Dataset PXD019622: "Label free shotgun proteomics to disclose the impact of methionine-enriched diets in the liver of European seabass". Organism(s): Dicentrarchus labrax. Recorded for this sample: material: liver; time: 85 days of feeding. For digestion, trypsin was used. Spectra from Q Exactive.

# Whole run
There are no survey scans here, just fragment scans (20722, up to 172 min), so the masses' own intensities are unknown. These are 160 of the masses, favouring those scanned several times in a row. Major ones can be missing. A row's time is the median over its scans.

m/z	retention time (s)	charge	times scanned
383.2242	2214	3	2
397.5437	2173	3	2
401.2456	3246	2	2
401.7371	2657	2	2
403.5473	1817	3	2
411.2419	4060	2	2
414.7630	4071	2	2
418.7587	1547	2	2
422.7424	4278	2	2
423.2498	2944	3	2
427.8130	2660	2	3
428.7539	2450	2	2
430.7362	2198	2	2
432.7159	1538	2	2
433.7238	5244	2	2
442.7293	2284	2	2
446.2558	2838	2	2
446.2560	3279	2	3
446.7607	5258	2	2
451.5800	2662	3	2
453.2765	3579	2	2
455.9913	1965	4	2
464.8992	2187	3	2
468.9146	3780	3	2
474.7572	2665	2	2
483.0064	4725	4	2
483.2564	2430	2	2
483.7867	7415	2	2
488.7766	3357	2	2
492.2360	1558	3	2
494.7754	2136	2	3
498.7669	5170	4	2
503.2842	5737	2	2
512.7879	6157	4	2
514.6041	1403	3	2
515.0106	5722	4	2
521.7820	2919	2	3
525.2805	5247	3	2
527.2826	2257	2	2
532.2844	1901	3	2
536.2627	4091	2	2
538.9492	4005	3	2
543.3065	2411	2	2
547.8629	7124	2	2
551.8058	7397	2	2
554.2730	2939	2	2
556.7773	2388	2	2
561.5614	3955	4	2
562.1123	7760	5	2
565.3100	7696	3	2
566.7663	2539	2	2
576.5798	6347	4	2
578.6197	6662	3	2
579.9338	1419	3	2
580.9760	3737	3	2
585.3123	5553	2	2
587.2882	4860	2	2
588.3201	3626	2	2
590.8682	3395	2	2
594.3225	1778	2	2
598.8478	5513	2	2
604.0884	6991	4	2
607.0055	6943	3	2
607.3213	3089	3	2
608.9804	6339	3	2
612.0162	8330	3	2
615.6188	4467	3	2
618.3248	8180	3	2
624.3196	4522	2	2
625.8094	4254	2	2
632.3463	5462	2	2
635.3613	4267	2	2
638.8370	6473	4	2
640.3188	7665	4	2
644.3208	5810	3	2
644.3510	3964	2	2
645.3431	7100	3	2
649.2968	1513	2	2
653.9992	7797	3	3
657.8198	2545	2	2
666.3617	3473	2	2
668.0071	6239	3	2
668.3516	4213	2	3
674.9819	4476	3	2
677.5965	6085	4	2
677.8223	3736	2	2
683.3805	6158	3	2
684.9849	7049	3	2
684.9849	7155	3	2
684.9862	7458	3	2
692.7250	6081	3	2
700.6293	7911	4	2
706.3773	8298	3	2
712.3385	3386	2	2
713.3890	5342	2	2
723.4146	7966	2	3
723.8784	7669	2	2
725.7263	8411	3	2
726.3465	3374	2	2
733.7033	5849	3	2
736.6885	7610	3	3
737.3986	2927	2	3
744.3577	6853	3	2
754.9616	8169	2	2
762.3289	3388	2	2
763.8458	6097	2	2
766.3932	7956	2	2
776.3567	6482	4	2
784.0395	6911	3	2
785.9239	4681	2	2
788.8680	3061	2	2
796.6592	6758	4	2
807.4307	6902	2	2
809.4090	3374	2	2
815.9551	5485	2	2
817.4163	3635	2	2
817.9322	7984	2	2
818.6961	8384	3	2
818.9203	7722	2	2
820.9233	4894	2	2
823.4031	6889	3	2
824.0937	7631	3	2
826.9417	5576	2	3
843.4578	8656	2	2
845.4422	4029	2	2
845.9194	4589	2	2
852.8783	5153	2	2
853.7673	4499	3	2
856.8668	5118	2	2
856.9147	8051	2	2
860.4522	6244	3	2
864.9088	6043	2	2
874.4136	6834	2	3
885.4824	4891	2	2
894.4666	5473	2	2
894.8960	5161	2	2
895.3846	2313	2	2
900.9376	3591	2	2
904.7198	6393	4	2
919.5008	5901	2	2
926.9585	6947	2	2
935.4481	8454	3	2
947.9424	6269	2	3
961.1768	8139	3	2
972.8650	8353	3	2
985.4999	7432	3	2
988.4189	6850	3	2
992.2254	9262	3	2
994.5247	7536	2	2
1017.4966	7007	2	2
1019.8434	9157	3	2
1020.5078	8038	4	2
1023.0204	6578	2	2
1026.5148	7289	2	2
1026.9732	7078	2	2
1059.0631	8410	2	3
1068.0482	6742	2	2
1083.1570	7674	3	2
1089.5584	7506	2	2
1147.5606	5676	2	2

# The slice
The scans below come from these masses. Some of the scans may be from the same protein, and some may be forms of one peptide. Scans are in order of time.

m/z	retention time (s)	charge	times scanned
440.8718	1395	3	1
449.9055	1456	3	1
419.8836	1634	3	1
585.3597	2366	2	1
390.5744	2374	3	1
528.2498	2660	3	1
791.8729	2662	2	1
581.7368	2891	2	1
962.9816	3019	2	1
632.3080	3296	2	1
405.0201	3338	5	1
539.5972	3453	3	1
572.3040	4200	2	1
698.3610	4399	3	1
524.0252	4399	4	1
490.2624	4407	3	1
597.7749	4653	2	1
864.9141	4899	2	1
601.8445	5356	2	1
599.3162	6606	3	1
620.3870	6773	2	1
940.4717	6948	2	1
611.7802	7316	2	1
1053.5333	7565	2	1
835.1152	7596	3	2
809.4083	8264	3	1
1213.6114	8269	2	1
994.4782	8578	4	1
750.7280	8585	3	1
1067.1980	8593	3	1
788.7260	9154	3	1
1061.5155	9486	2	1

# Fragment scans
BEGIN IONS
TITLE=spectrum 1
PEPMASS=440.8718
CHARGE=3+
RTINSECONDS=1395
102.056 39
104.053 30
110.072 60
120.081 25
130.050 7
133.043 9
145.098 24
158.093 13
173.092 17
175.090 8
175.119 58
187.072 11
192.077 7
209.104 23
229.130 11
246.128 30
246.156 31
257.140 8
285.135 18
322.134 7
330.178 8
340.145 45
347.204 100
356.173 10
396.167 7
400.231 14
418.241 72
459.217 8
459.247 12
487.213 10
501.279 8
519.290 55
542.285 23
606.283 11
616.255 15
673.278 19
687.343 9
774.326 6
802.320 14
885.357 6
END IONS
Putative peptide: MAHFEGETATAR (confident)
Interpreted peaks: 175.119 y1, 246.156 y2, 347.204 y3, 418.241 y4, 519.290 y5, 340.145 b3, 487.213 b4, 616.255 b5, 673.278 b6, 802.320 b7, 158.093 y1-NH3, 229.130 y2-NH3, 330.178 y3-NH3, 400.231 y4-H2O, 501.279 y5-H2O, 687.343 y7-H2O, 322.134 b3-H2O, 885.357 b8-H2O, 175.090 a2, 459.217 a4, 774.326 a7, 145.098 TA-CO internal, 173.092 TA internal, 187.072 EG internal, 209.104 AH internal, 257.140 HF-CO internal, 285.135 HF internal, 356.173 AHF internal, 102.056 E immonium, 104.053 M immonium, 110.072 H immonium, 120.081 F immonium

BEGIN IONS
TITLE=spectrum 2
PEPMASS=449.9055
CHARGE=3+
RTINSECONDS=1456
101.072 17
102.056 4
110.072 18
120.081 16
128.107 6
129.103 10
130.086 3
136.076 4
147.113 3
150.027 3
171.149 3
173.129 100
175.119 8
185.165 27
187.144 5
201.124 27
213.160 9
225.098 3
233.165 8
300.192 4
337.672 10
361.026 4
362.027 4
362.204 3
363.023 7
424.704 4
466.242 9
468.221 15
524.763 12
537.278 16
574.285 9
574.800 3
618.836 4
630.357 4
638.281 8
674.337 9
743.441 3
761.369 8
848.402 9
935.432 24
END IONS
Putative peptide: TVVLSSSHAYQR (confident)
Interpreted peaks: 175.119 y1, 466.242 y3, 537.278 y4, 674.337 y5, 337.672 y5²⁺, 761.369 y6, 848.402 y7, 424.704 y7²⁺, 935.432 y8, 468.221 y8²⁺, 524.763 y9²⁺, 201.124 b2, 300.192 b3, 173.129 a2, 185.165 VL-CO internal, 213.160 VL internal, 225.098 SH internal, 101.072 Q immonium, 110.072 H immonium, 136.076 Y immonium

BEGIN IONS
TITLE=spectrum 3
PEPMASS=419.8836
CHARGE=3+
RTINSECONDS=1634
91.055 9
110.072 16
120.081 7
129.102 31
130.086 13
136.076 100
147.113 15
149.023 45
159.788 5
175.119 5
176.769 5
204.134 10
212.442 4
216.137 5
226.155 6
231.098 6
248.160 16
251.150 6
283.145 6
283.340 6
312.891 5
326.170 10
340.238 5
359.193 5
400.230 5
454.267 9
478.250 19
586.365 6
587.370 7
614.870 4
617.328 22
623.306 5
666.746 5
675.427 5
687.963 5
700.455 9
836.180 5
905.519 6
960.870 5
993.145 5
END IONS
Putative peptide: not identified

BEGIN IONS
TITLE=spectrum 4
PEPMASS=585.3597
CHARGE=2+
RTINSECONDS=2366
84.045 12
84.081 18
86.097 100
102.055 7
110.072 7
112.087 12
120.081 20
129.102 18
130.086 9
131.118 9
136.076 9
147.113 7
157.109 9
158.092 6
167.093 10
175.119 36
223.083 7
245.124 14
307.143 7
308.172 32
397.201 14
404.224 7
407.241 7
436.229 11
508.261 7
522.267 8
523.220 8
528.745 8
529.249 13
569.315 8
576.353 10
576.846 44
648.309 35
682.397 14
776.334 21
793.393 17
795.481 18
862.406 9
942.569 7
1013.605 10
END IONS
Putative peptide: RAQVNILISR (confident)
Interpreted peaks: 175.119 y1, 942.569 y8, 1013.605 y9, 569.315 b5, 682.397 b6, 795.481 b7, 157.109 y1-H2O, 158.092 y1-NH3, 245.124 y2-NH3, 576.353 precursor-H2O²⁺, 576.846 precursor-NH3²⁺, 84.045 Q-NH3 immonium, 86.097 L/I immonium, 112.087 R-NH3 immonium

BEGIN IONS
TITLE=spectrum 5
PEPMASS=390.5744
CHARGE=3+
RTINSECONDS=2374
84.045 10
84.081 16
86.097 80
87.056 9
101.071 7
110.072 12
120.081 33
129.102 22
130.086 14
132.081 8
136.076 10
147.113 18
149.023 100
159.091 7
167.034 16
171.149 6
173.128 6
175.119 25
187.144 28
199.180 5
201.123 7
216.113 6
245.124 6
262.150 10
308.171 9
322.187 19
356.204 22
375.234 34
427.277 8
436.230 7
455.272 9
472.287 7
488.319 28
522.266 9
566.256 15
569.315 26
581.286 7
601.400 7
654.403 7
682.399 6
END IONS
Same neutral mass as scan 4, at another charge and at about the same time. The peaks in common include that scan's b5, b6 and y1.
Putative peptide: RAQVNILISR (confident)
Interpreted peaks: 175.119 y1, 262.150 y2, 375.234 y3, 488.319 y4, 601.400 y5, 356.204 b3, 455.272 b4, 569.315 b5, 682.399 b6, 245.124 y2-NH3, 427.277 a4, 654.403 a6, 84.045 Q-NH3 immonium, 86.097 L/I immonium, 87.056 N immonium, 101.071 Q immonium

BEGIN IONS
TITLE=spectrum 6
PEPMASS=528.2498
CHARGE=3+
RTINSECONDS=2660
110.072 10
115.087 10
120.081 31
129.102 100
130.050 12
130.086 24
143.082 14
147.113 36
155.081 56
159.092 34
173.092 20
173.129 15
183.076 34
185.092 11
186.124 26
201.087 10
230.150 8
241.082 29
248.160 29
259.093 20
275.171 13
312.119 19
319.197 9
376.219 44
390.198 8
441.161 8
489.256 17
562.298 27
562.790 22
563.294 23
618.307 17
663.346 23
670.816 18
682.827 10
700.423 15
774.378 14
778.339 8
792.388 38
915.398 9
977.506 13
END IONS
Putative peptide: EAEEFGKETWGATK (confident)
Interpreted peaks: 147.113 y1, 248.160 y2, 319.197 y3, 376.219 y4, 562.298 y5, 663.346 y6, 792.388 y7, 977.506 y9, 489.256 y9²⁺, 562.790 y10²⁺, 201.087 b2, 129.102 y1-H2O, 130.086 y1-NH3, 230.150 y2-H2O, 774.378 y7-H2O, 618.307 y11-H2O²⁺, 682.827 y12-H2O²⁺, 183.076 b2-H2O, 312.119 b3-H2O, 441.161 b4-H2O, 173.092 a2, 186.124 GK internal, 241.082 EE-H2O internal, 259.093 EE internal, 120.081 F immonium, 159.092 W immonium, 563.294 y10²⁺+i

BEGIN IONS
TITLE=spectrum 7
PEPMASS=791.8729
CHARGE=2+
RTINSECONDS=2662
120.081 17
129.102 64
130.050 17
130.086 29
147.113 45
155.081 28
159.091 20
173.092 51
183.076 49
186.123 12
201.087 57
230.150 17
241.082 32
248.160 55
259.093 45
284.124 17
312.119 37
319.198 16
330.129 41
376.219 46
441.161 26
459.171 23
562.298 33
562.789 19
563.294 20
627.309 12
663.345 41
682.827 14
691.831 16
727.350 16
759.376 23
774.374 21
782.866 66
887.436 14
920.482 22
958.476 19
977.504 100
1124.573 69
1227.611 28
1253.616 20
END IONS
Same neutral mass as scan 6, at another charge and at about the same time. The peaks in common include scan 6's y1, y2, y3, y4, y5, y6, y9 and y10²⁺.
Putative peptide: EAEEFGKETWGATK (confident)
Interpreted peaks: 147.113 y1, 248.160 y2, 319.198 y3, 376.219 y4, 562.298 y5, 663.345 y6, 920.482 y8, 977.504 y9, 1124.573 y10, 562.789 y10²⁺, 1253.616 y11, 627.309 y11²⁺, 691.831 y12²⁺, 727.350 y13²⁺, 201.087 b2, 330.129 b3, 459.171 b4, 129.102 y1-H2O, 130.086 y1-NH3, 230.150 y2-H2O, 774.374 y7-H2O, 682.827 y12-H2O²⁺, 183.076 b2-H2O, 312.119 b3-H2O, 441.161 b4-H2O, 173.092 a2, 782.866 precursor-H2O²⁺, 186.123 GK internal, 241.082 EE-H2O internal, 259.093 EE internal, 120.081 F immonium, 159.091 W immonium, 563.294 y10²⁺+i

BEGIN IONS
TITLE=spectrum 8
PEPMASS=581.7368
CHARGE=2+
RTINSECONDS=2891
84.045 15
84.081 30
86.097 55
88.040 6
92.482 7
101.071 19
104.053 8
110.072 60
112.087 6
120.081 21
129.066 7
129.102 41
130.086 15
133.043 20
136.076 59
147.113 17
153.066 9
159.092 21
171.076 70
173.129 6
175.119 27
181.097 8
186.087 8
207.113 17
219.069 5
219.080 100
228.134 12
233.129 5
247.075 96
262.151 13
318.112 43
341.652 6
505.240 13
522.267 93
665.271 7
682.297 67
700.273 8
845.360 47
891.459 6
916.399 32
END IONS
Putative peptide: DMAYC[+57.0215]PYSR (confident)
Interpreted peaks: 175.119 y1, 262.151 y2, 522.267 y4, 682.297 y5, 341.652 y5²⁺, 845.360 y6, 916.399 y7, 247.075 b2, 318.112 b3, 505.240 y4-NH3, 665.271 y5-NH3, 88.040 a1, 219.080 a2, 104.053 M immonium, 112.087 R-NH3 immonium, 133.043 C(cam) immonium, 136.076 Y immonium

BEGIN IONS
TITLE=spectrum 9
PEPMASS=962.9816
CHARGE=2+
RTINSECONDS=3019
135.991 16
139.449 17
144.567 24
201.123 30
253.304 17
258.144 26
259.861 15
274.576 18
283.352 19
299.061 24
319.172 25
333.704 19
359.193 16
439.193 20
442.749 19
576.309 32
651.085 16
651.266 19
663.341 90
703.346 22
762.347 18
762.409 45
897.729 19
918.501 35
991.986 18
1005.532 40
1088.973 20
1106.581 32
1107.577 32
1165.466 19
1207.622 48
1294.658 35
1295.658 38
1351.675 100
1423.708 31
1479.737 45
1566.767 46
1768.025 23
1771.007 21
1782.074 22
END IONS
Putative peptide: SAVTSGAGSTTSGVVSGSLGSR (confident)
Interpreted peaks: 319.172 y3, 576.309 y6, 663.341 y7, 762.409 y8, 918.501 y10, 1005.532 y11, 1106.581 y12, 1207.622 y13, 1294.658 y14, 1351.675 y15, 1479.737 y17, 1566.767 y18, 258.144 b3, 359.193 b4, 703.346 y16-NH3²⁺, 201.123 VT internal, 1107.577 y12+i, 1295.658 y14+i

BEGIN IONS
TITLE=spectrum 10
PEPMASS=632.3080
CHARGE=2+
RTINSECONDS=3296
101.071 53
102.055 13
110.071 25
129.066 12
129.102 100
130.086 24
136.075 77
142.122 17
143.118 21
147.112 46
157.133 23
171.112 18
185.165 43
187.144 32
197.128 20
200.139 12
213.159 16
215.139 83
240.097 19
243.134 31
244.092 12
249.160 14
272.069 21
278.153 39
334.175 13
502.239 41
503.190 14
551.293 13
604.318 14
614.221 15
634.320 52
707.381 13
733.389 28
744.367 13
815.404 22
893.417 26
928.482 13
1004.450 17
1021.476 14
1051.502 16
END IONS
Putative peptide: LEQC[+57.0215]VDQIMK (confident)
Interpreted peaks: 147.112 y1, 278.153 y2, 634.320 y5, 733.389 y6, 893.417 y7, 1021.476 y8, 243.134 b2, 129.102 y1-H2O, 130.086 y1-NH3, 1004.450 y8-NH3, 502.239 y8-H2O²⁺, 215.139 a2, 503.190 QC[+57.0215]VD internal, 101.071 Q immonium, 102.055 E immonium

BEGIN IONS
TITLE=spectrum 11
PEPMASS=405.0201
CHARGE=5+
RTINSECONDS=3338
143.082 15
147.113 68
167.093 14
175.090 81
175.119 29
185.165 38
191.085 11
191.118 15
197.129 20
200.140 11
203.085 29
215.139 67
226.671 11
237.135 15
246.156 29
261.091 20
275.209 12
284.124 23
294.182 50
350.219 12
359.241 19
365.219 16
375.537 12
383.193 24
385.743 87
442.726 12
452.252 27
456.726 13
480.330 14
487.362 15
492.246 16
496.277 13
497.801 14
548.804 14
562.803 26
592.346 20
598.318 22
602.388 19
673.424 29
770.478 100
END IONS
Putative peptide: IVHTSVHGVGHAFVQSAFK (fairly confident)
Interpreted peaks: 147.113 y1, 294.182 y2, 365.219 y3, 452.252 y4, 350.219 b3, 562.803 b11²⁺, 375.537 b11³⁺, 598.318 b12²⁺, 185.165 a2

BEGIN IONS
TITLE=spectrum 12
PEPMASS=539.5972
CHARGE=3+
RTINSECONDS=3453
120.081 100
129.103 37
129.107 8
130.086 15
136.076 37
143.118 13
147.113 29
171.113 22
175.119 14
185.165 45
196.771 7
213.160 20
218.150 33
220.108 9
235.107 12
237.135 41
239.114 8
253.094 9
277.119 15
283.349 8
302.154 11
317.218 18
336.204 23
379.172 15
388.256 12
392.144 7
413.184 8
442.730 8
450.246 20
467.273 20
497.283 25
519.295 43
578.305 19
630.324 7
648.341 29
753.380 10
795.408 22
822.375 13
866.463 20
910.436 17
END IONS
Putative peptide: VHVNQEDFEMAVAK (confident)
Interpreted peaks: 147.113 y1, 218.150 y2, 317.218 y3, 388.256 y4, 519.295 y5, 648.341 y6, 795.408 y7, 910.436 y8, 237.135 b2, 336.204 b3, 450.246 b4, 578.305 b5, 822.375 b7, 129.103 y1-H2O, 130.086 y1-NH3, 630.324 y6-H2O, 143.118 AV-CO internal, 171.113 AV internal, 277.119 FE internal, 302.154 MAV internal, 392.144 EDF internal, 120.081 F immonium

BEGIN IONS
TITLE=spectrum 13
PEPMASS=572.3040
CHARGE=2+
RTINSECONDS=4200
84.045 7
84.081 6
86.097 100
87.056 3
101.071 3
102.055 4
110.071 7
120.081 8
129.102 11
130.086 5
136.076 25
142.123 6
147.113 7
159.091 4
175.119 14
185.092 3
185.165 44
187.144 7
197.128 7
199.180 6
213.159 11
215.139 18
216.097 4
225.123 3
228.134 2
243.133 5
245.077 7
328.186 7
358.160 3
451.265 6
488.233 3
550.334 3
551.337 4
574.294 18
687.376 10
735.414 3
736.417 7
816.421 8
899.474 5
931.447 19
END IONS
Putative peptide: LVDELGNLDR (confident)
Interpreted peaks: 175.119 y1, 574.294 y5, 687.376 y6, 816.421 y7, 931.447 y8, 213.159 b2, 328.186 b3, 185.165 a2, 215.139 EL-CO internal, 225.123 EL-H2O internal, 228.134 NL internal, 243.133 EL internal, 245.077 DE internal, 358.160 DEL internal, 84.045 E-H2O immonium, 86.097 L/I immonium, 87.056 N immonium, 102.055 E immonium

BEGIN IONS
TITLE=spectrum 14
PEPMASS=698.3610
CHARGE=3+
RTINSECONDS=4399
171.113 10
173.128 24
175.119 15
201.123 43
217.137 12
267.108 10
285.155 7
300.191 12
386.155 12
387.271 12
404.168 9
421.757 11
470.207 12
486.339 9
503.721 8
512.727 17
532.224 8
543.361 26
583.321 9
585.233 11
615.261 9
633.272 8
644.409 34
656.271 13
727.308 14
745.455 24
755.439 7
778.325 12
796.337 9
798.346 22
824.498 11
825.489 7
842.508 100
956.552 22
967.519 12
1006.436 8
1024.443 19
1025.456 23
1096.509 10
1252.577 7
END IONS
Putative peptide: EHHQTYLDLNPTTGVIVR (confident)
Interpreted peaks: 175.119 y1, 387.271 y3, 486.339 y4, 543.361 y5, 644.409 y6, 745.455 y7, 842.508 y8, 421.757 y8²⁺, 956.552 y9, 267.108 b2, 404.168 b3, 532.224 b4, 633.272 b5, 796.337 b6, 1024.443 b8, 512.727 b8²⁺, 824.498 y8-H2O, 825.489 y8-NH3, 386.155 b3-H2O, 615.261 b5-H2O, 778.325 b6-H2O, 1006.436 b8-H2O, 503.721 b8-H2O²⁺

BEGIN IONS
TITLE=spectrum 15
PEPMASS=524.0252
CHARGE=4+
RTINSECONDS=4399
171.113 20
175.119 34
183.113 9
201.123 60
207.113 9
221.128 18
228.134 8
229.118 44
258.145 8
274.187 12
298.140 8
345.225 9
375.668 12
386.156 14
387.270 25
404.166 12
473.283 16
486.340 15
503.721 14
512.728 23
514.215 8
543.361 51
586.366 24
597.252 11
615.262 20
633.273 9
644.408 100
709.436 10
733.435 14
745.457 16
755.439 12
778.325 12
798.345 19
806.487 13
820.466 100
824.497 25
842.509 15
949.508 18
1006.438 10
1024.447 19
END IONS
Same neutral mass as scan 14, in a different charge state and at about the same time. Shared peaks include scan 14's b8²⁺, y1, y3, y4, y5, y6, y7 and y8.
Putative peptide: EHHQTYLDLNPTTGVIVR (confident)
Interpreted peaks: 175.119 y1, 274.187 y2, 387.270 y3, 486.340 y4, 543.361 y5, 644.408 y6, 745.457 y7, 842.509 y8, 404.166 b3, 633.273 b5, 1024.447 b8, 512.728 b8²⁺, 824.497 y8-H2O, 386.156 b3-H2O, 514.215 b4-H2O, 615.262 b5-H2O, 778.325 b6-H2O, 1006.438 b8-H2O, 503.721 b8-H2O²⁺, 228.134 LN internal, 258.145 TGV internal
Apparently also in the isolation window: VESFLQAVR (2+, m/z 524.79): 229.118 b2, 345.225 y3, 473.283 y4, 586.366 y5, 733.435 y6, 820.466 y7, 949.508 y8

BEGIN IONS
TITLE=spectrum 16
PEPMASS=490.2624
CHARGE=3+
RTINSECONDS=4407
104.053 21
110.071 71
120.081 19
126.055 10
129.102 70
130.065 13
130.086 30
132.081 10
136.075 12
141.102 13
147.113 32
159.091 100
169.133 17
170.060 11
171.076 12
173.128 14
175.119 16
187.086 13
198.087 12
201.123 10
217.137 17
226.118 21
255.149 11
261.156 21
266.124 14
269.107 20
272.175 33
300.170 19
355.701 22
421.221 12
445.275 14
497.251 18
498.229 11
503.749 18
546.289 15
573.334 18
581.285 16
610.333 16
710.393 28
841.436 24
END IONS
Putative peptide: QSLWIMHQALNK (confident)
Interpreted peaks: 147.113 y1, 261.156 y2, 445.275 y4, 573.334 y5, 710.393 y6, 355.701 y6²⁺, 841.436 y7, 421.221 y7²⁺, 129.102 y1-H2O, 130.086 y1-NH3, 198.087 b2-H2O, 497.251 b4-H2O, 498.229 b4-NH3, 610.333 b5-H2O, 503.749 b8-H2O²⁺, 173.128 SL-CO internal, 201.123 SL internal, 266.124 HQ internal, 269.107 MH internal, 272.175 LW-CO internal, 300.170 LW internal, 104.053 M immonium, 110.071 H immonium, 159.091 W immonium

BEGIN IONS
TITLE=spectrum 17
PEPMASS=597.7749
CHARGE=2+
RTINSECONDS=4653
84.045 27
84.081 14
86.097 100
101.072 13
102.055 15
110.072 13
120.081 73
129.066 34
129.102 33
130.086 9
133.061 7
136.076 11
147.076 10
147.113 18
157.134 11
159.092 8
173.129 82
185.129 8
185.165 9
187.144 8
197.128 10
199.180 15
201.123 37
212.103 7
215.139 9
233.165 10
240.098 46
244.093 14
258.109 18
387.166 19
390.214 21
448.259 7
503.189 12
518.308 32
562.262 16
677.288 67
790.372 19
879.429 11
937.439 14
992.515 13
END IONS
Putative peptide: EQFLDGDGWK (confident)
Interpreted peaks: 147.113 y1, 390.214 y3, 562.262 y5, 677.288 y6, 790.372 y7, 937.439 y8, 258.109 b2, 129.102 y1-H2O, 130.086 y1-NH3, 240.098 b2-H2O, 387.166 b3-H2O, 102.055 a1, 84.045 E-H2O immonium, 84.081 K-NH3 immonium, 86.097 L/I immonium, 101.072 Q immonium, 120.081 F immonium, 159.092 W immonium

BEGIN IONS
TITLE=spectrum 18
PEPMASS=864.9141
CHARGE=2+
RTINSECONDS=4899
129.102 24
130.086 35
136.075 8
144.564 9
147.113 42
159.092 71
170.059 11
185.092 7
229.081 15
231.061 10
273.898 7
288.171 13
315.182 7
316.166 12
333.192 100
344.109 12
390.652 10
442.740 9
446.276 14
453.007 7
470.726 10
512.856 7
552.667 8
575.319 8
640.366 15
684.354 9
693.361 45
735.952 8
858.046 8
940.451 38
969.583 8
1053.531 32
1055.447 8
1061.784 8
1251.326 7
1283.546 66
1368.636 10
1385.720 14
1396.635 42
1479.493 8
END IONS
Putative peptide: [+42.0106]-ADDPSAADRNVEIWK (confident)
Interpreted peaks: 147.113 y1, 333.192 y2, 446.276 y3, 575.319 y4, 1385.720 y12, 693.361 y12²⁺, 229.081 b2, 344.109 b3, 1055.447 b10, 1283.546 b12, 1396.635 b13, 129.102 y1-H2O, 130.086 y1-NH3, 315.182 y2-H2O, 316.166 y2-NH3, 684.354 y12-H2O²⁺, 1368.636 a13, 185.092 PS internal, 231.061 DD internal, 159.092 W immonium

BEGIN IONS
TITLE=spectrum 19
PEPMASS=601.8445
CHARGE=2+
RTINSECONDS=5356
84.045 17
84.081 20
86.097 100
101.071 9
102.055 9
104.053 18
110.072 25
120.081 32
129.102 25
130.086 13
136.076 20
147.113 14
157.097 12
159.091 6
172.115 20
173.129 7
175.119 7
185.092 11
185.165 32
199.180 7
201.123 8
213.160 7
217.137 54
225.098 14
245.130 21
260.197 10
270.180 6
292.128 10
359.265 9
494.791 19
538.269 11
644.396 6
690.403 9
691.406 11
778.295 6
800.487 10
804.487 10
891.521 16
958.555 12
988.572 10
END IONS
Putative peptide: MLSAGVADVVLK (confident)
Interpreted peaks: 147.113 y1, 260.197 y2, 359.265 y3, 644.396 y6, 800.487 y8, 958.555 y10, 245.130 b2, 129.102 y1-H2O, 130.086 y1-NH3, 217.137 a2, 157.097 GV internal, 173.129 LS-CO internal, 185.165 VL-CO internal, 201.123 LS internal, 213.160 VL internal, 84.081 K-NH3 immonium, 86.097 L/I immonium, 104.053 M immonium

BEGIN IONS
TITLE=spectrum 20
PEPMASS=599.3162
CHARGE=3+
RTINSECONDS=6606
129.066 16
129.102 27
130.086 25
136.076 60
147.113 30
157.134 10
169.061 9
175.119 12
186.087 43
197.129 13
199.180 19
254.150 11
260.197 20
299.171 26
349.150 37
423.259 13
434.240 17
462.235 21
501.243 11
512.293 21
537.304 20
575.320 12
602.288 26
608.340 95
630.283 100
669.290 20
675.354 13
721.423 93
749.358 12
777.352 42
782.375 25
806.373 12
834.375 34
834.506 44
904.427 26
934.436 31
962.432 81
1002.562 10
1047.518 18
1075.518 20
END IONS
Putative peptide: AREGSEFGQLIANYIK (confident)
Interpreted peaks: 147.113 y1, 260.197 y2, 423.259 y3, 537.304 y4, 608.340 y5, 721.423 y6, 834.506 y7, 501.243 b5, 630.283 b6, 777.352 b7, 834.375 b8, 962.432 b9, 1075.518 b10, 129.102 y1-H2O, 130.086 y1-NH3, 1002.562 y9-NH3, 575.320 y10-NH3²⁺, 602.288 a6, 749.358 a7, 806.373 a8, 934.436 a9, 1047.518 a10, 186.087 GQ internal, 299.171 GQL internal, 349.150 ANY internal, 462.235 IANY internal, 136.076 Y immonium

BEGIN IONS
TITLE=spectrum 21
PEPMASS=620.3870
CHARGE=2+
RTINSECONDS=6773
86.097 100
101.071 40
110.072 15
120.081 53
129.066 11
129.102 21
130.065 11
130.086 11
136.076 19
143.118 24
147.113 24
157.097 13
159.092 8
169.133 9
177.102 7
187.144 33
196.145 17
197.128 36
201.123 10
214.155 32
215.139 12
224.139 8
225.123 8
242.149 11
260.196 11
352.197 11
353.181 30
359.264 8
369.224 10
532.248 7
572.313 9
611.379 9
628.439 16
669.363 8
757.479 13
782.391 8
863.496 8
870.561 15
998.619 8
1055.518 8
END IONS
Putative peptide: QIQIEGLVVLK (confident)
Interpreted peaks: 147.113 y1, 260.196 y2, 359.264 y3, 628.439 y6, 757.479 y7, 870.561 y8, 998.619 y9, 242.149 b2, 129.102 y1-H2O, 130.086 y1-NH3, 224.139 b2-H2O, 225.123 b2-NH3, 352.197 b3-H2O, 353.181 b3-NH3, 863.496 b8-H2O, 101.071 a1, 214.155 a2, 611.379 precursor-H2O²⁺, 86.097 L/I immonium

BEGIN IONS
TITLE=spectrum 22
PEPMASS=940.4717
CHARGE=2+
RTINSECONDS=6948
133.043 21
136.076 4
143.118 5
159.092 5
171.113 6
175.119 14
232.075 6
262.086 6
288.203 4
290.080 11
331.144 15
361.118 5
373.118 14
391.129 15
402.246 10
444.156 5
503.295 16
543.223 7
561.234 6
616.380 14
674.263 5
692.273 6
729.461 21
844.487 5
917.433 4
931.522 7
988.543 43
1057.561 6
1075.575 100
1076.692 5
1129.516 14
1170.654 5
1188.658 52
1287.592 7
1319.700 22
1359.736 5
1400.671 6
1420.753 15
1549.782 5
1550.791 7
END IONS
Putative peptide: VAC[+57.0215]ETMLSGSDLLTNLR (fairly confident)
Interpreted peaks: 175.119 y1, 288.203 y2, 402.246 y3, 503.295 y4, 616.380 y5, 729.461 y6, 844.487 y7, 931.522 y8, 988.543 y9, 1075.575 y10, 1188.658 y11, 1319.700 y12, 1420.753 y13, 1549.782 y14, 171.113 b2, 331.144 b3, 561.234 b5, 692.273 b6, 1057.561 y10-H2O, 1170.654 y11-H2O, 543.223 b5-H2O, 674.263 b6-H2O, 143.118 a2, 232.075 AC[+57.0215] internal, 262.086 C[+57.0215]E-CO internal, 290.080 C[+57.0215]E internal, 361.118 AC[+57.0215]E internal, 373.118 C[+57.0215]ET-H2O internal, 391.129 C[+57.0215]ET internal, 133.043 C(cam) immonium, 1550.791 y14+i

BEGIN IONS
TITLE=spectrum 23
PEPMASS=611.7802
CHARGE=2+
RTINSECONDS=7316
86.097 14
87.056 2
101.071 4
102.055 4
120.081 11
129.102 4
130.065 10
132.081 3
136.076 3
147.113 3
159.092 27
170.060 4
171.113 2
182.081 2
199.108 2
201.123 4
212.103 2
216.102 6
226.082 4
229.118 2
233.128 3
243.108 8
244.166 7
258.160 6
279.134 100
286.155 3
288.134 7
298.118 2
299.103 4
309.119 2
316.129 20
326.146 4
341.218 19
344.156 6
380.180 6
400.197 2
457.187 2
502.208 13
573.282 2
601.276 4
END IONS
Putative peptide: WEWVNQTPY (confident)
Interpreted peaks: 182.081 y1, 279.134 y2, 380.180 y3, 316.129 b2, 502.208 b3, 601.276 b4, 298.118 b2-H2O, 288.134 a2, 573.282 a4, 171.113 TP-CO internal, 199.108 TP internal, 243.108 NQ internal, 258.160 WV-CO internal, 286.155 WV internal, 326.146 NQT-H2O internal, 344.156 NQT internal, 400.197 WVN internal, 87.056 N immonium, 101.071 Q immonium, 102.055 E immonium, 136.076 Y immonium, 159.092 W immonium

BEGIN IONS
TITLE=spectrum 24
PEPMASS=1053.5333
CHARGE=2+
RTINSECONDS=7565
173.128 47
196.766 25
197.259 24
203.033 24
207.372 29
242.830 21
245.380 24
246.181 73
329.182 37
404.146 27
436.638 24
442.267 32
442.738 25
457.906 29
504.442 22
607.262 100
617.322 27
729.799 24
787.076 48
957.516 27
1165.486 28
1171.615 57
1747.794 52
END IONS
Putative peptide: SLQLLMDRVDDMSQDIVK (fairly confident)
Interpreted peaks: 246.181 y2, 329.182 b3, 442.267 b4, 957.516 b8, 1171.615 b10, 1747.794 b15, 173.128 a2

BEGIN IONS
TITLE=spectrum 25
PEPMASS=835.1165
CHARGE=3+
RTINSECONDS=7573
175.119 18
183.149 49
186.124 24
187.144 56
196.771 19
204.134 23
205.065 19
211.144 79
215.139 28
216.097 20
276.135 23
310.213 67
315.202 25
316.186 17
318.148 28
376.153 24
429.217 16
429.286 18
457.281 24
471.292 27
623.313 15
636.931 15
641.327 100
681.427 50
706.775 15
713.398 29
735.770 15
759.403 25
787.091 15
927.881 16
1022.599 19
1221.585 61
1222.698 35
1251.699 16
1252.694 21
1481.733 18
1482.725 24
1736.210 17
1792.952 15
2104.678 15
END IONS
Putative peptide: PLVFQQPVIFLGADVTHPPAGDGK (fairly confident)
Interpreted peaks: 204.134 y2, 641.327 y7, 1221.585 y13, 1481.733 y15, 211.144 b2, 310.213 b3, 457.281 b4, 713.398 b6, 1022.599 b9, 186.124 y2-H2O, 623.313 y7-H2O, 183.149 a2, 429.286 a4, 276.135 FQ internal, 1482.725 y15+i

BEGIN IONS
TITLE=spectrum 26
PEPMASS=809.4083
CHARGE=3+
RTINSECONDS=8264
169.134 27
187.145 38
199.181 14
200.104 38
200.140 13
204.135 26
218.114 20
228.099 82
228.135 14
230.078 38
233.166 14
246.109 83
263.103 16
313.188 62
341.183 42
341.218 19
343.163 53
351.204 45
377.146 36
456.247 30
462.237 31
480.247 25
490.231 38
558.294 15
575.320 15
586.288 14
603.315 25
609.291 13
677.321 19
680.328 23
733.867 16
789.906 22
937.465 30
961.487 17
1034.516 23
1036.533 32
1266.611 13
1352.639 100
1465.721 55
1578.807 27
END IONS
Putative peptide: SGTIFDNLLISNDVKEAEEFGK (confident)
Interpreted peaks: 204.135 y2, 351.204 y3, 480.247 y4, 609.291 y5, 680.328 y6, 937.465 y8, 1036.533 y9, 1352.639 y12, 1465.721 y13, 1578.807 y14, 789.906 y14²⁺, 1034.516 y18²⁺, 246.109 b3, 462.237 y4-H2O, 228.099 b3-H2O, 341.183 b4-H2O, 218.114 a3, 200.140 NL-CO internal, 228.135 NL internal, 230.078 DN internal, 263.103 FD internal, 341.218 NLL internal, 343.163 DNL internal, 377.146 FDN internal, 456.247 DNLL internal, 490.231 IFDN internal

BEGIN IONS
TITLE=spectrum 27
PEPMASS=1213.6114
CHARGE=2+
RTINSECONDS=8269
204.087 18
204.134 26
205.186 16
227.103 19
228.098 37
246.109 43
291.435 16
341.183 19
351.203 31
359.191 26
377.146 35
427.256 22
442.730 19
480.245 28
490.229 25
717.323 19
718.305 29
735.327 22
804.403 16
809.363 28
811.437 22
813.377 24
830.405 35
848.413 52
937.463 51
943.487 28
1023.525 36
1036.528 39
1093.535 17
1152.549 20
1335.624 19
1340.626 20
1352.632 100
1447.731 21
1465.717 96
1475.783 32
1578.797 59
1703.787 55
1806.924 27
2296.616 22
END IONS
Same neutral mass as scan 26, at another charge and at about the same time. Recurring here: that scan's y2, y3, y4, y8, y9, y12, y13 and y14.
Putative peptide: SGTIFDNLLISNDVKEAEEFGK (confident)
Interpreted peaks: 204.134 y2, 351.203 y3, 480.245 y4, 809.363 y7, 937.463 y8, 1036.528 y9, 1352.632 y12, 1465.717 y13, 1578.797 y14, 246.109 b3, 359.191 b4, 735.327 b7, 848.413 b8, 228.098 b3-H2O, 341.183 b4-H2O, 717.323 b7-H2O, 718.305 b7-NH3, 830.405 b8-H2O, 943.487 b9-H2O, 377.146 FDN internal, 490.229 IFDN internal

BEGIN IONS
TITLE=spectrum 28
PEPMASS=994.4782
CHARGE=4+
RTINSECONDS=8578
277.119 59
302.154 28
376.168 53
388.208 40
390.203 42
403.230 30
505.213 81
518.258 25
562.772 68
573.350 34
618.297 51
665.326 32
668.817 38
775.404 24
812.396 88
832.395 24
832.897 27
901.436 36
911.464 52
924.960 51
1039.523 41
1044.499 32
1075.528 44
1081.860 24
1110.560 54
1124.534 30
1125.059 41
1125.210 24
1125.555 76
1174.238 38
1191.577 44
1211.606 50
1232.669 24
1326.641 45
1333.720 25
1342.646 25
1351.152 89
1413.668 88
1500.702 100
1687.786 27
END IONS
Putative peptide: GGLPMFELVDSQPSHMVSVDALNLTPDFSDSDRLER (fairly confident)
Interpreted peaks: 573.350 y4, 775.404 y6, 388.208 y6²⁺, 1124.534 y9, 562.772 y9²⁺, 668.817 y11²⁺, 832.897 y14²⁺, 924.960 y16²⁺, 1075.528 y19²⁺, 1125.059 y20²⁺, 1351.152 y24²⁺, 1081.860 y29³⁺, 1342.646 y24-NH3²⁺, 376.168 PMF internal, 390.203 FEL internal, 505.213 PMFE internal, 618.297 PMFEL internal, 1125.555 y20²⁺+i

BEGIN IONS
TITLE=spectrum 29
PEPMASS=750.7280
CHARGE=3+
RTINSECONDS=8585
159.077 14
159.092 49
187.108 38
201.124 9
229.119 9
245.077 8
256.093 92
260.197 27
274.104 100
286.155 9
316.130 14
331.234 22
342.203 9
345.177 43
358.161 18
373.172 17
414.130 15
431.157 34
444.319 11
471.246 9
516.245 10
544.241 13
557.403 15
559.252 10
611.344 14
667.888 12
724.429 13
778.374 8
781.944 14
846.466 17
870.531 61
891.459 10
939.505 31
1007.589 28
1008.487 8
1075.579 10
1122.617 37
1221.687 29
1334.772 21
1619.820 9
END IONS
Putative peptide: ASDVWEDILVDHPTDILALK (confident)
Interpreted peaks: 260.197 y2, 331.234 y3, 444.319 y4, 557.403 y5, 870.531 y8, 1007.589 y9, 1122.617 y10, 1221.687 y11, 611.344 y11²⁺, 1334.772 y12, 667.888 y12²⁺, 724.429 y13²⁺, 781.944 y14²⁺, 846.466 y15²⁺, 939.505 y16²⁺, 159.077 b2, 274.104 b3, 373.172 b4, 559.252 b5, 256.093 b3-H2O, 345.177 a4, 201.124 DI-CO internal, 229.119 DI internal, 245.077 ED internal, 286.155 VW internal, 316.130 WE internal, 342.203 DIL internal, 358.161 EDI internal, 431.157 WED internal, 471.246 EDIL internal, 544.241 WEDI internal, 159.092 W immonium

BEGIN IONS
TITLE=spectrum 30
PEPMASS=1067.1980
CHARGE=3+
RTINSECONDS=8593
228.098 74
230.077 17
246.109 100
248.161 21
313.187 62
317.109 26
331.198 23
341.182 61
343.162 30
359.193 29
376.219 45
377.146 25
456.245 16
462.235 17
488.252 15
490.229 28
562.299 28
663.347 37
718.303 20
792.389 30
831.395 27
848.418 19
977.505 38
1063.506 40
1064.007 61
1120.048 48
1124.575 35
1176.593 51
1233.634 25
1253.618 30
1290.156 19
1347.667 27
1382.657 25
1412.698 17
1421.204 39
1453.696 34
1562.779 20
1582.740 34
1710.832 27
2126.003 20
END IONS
Against scan 27, the neutral mass is about 773.36 Da heavier. Recurring here: scan 27's b3, b4 and b8. Moved by the same mass: that scan's y2 to 977.505 (y9 here), y3 to 1124.575 (y10 here), y4 to 1253.618 (y11 here), y7 to 1582.740 (y14 here), y8 to 1710.832 (y15 here).
Putative peptide: SGTIFDNLLISNDVKEAEEFGKETWGATK (confident)
Interpreted peaks: 248.161 y2, 376.219 y4, 562.299 y5, 663.347 y6, 792.389 y7, 977.505 y9, 1124.575 y10, 1253.618 y11, 1382.657 y12, 1453.696 y13, 1582.740 y14, 1710.832 y15, 2126.003 y19, 1063.506 y19²⁺, 1120.048 y20²⁺, 1176.593 y21²⁺, 1290.156 y23²⁺, 1347.667 y24²⁺, 1421.204 y25²⁺, 246.109 b3, 359.193 b4, 848.418 b8, 1412.698 b25²⁺, 228.098 b3-H2O, 341.182 b4-H2O, 488.252 b5-H2O, 718.303 b7-NH3, 831.395 b8-NH3, 331.198 a4, 230.077 DN internal, 317.109 SND internal, 343.162 DNL internal, 377.146 FDN internal, 456.245 DNLL internal, 462.235 EFGK internal, 490.229 IFDN internal, 1064.007 y19²⁺+i

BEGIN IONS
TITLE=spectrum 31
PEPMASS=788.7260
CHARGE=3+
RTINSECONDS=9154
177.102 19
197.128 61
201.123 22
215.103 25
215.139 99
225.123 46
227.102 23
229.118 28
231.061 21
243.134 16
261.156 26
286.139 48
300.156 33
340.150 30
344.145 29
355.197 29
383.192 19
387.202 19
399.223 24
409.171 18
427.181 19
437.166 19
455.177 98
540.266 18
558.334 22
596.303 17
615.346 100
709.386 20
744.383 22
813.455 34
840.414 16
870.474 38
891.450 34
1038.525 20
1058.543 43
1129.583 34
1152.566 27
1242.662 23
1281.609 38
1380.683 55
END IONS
Putative peptide: ELDDLVDAIVENFFEPEKNK (confident)
Interpreted peaks: 261.156 y2, 615.346 y5, 744.383 y6, 891.450 y7, 1038.525 y8, 1152.566 y9, 1281.609 y10, 1380.683 y11, 840.414 y14²⁺, 243.134 b2, 225.123 b2-H2O, 340.150 b3-H2O, 455.177 b4-H2O, 215.139 a2, 201.123 LD-CO internal, 215.103 VD internal, 227.102 EP internal, 229.118 LD internal, 231.061 DD internal, 286.139 VDA internal, 300.156 DAI internal, 344.145 LDD internal, 355.197 PEK internal, 399.223 LVDA internal

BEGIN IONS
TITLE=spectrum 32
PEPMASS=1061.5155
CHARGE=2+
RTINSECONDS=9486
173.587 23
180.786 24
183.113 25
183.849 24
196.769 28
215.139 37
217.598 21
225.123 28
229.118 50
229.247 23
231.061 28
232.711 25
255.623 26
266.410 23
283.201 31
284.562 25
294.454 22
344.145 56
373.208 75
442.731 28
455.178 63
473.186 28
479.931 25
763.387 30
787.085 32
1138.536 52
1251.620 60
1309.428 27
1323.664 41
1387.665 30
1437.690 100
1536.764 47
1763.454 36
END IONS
Putative peptide: ELDDLVDAIVENFFEPEK (fairly confident)
Interpreted peaks: 373.208 y3, 1138.536 y9, 1251.620 y10, 1437.690 y12, 1536.764 y13, 473.186 b4, 225.123 b2-H2O, 455.178 b4-H2O, 215.139 a2, 229.118 LD internal, 231.061 DD internal, 344.145 LDD internal

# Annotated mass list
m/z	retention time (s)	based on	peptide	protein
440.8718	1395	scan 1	MAHFEGETATAR	hao1
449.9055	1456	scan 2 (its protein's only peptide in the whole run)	TVVLSSSHAYQR	psmg2 (rests on one peptide)
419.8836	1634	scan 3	not assigned	-
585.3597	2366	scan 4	RAQVNILISR	Lysosome membrane protein 2 (A0A8C4F2D3)
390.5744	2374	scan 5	RAQVNILISR	Lysosome membrane protein 2 (A0A8C4F2D3)
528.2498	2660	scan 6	EAEEFGKETWGATK	CALR
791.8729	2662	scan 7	EAEEFGKETWGATK	CALR
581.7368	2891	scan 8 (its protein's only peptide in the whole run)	DMAYC[+57.0215]PYSR	Cytidine deaminase (A0A8P4G6U8) (rests on one peptide)
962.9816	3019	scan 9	SAVTSGAGSTTSGVVSGSLGSR	huwe1
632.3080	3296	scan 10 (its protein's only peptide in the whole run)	LEQC[+57.0215]VDQIMK	ELMO/CED-12 domain containing 2 (A0A8P4KJW7) (rests on one peptide)
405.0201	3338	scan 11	IVHTSVHGVGHAFVQSAFK	pgm2
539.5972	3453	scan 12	VHVNQEDFEMAVAK	26S proteasome regulatory subunit 8 (A0A8C4FE75)
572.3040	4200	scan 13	LVDELGNLDR	ftr82
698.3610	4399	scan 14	EHHQTYLDLNPTTGVIVR	Lysosome membrane protein 2 (A0A8C4F2D3)
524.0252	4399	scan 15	EHHQTYLDLNPTTGVIVR	Lysosome membrane protein 2 (A0A8C4F2D3)
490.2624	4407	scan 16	QSLWIMHQALNK	ndufs2
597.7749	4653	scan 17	EQFLDGDGWK	CALR
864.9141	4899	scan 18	[+42.0106]-ADDPSAADRNVEIWK	Eukaryotic peptide chain release factor subunit 1 (A0A8C4DWB8)
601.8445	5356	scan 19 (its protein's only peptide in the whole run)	MLSAGVADVVLK	rap1gds1 (rests on one peptide)
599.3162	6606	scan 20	AREGSEFGQLIANYIK	CMPK1
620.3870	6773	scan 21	QIQIEGLVVLK	EIF3H
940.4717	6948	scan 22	VAC[+57.0215]ETMLSGSDLLTNLR	dpp7
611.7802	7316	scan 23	WEWVNQTPY	C-type lectin domain-containing protein (A0A8P4KMY6)
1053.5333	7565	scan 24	SLQLLMDRVDDMSQDIVK	EIF3H
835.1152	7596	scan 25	PLVFQQPVIFLGADVTHPPAGDGK	AGO2
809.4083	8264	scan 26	SGTIFDNLLISNDVKEAEEFGK	CALR
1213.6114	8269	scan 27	SGTIFDNLLISNDVKEAEEFGK	CALR
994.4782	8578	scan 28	GGLPMFELVDSQPSHMVSVDALNLTPDFSDSDRLER	Cysteine protease (A0A8P4KLA3)
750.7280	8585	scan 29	ASDVWEDILVDHPTDILALK	ttc38
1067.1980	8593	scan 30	SGTIFDNLLISNDVKEAEEFGKETWGATK	CALR
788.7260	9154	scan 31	ELDDLVDAIVENFFEPEKNK	pgm2
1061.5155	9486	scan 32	ELDDLVDAIVENFFEPEK	pgm2

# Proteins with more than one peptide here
- Scans 4, 5, 14 and 15: 2 peptides of Lysosome membrane protein 2 (LOC127370461, A0A8C4F2D3). These scans cover residues 367-384 and 388-397 of its 520 residues.
- Scans 6, 7, 17, 26, 27 and 30: 4 peptides of Calreticulin (CALR, M9QRZ6). These scans cover residues 26-35 and 324-352 of its 426 residues.
- Scans 11, 31 and 32: 3 peptides of Phosphoglucomutase 2 (pgm2, A0A8C4IV70). These scans cover residues 252-270 and 590-609 of its 615 residues.
- Scans 21 and 24: 2 peptides of Eukaryotic translation initiation factor 3 subunit H (EIF3H, A0A8C4I728). These scans cover residues 28-38 and 232-249 of its 341 residues.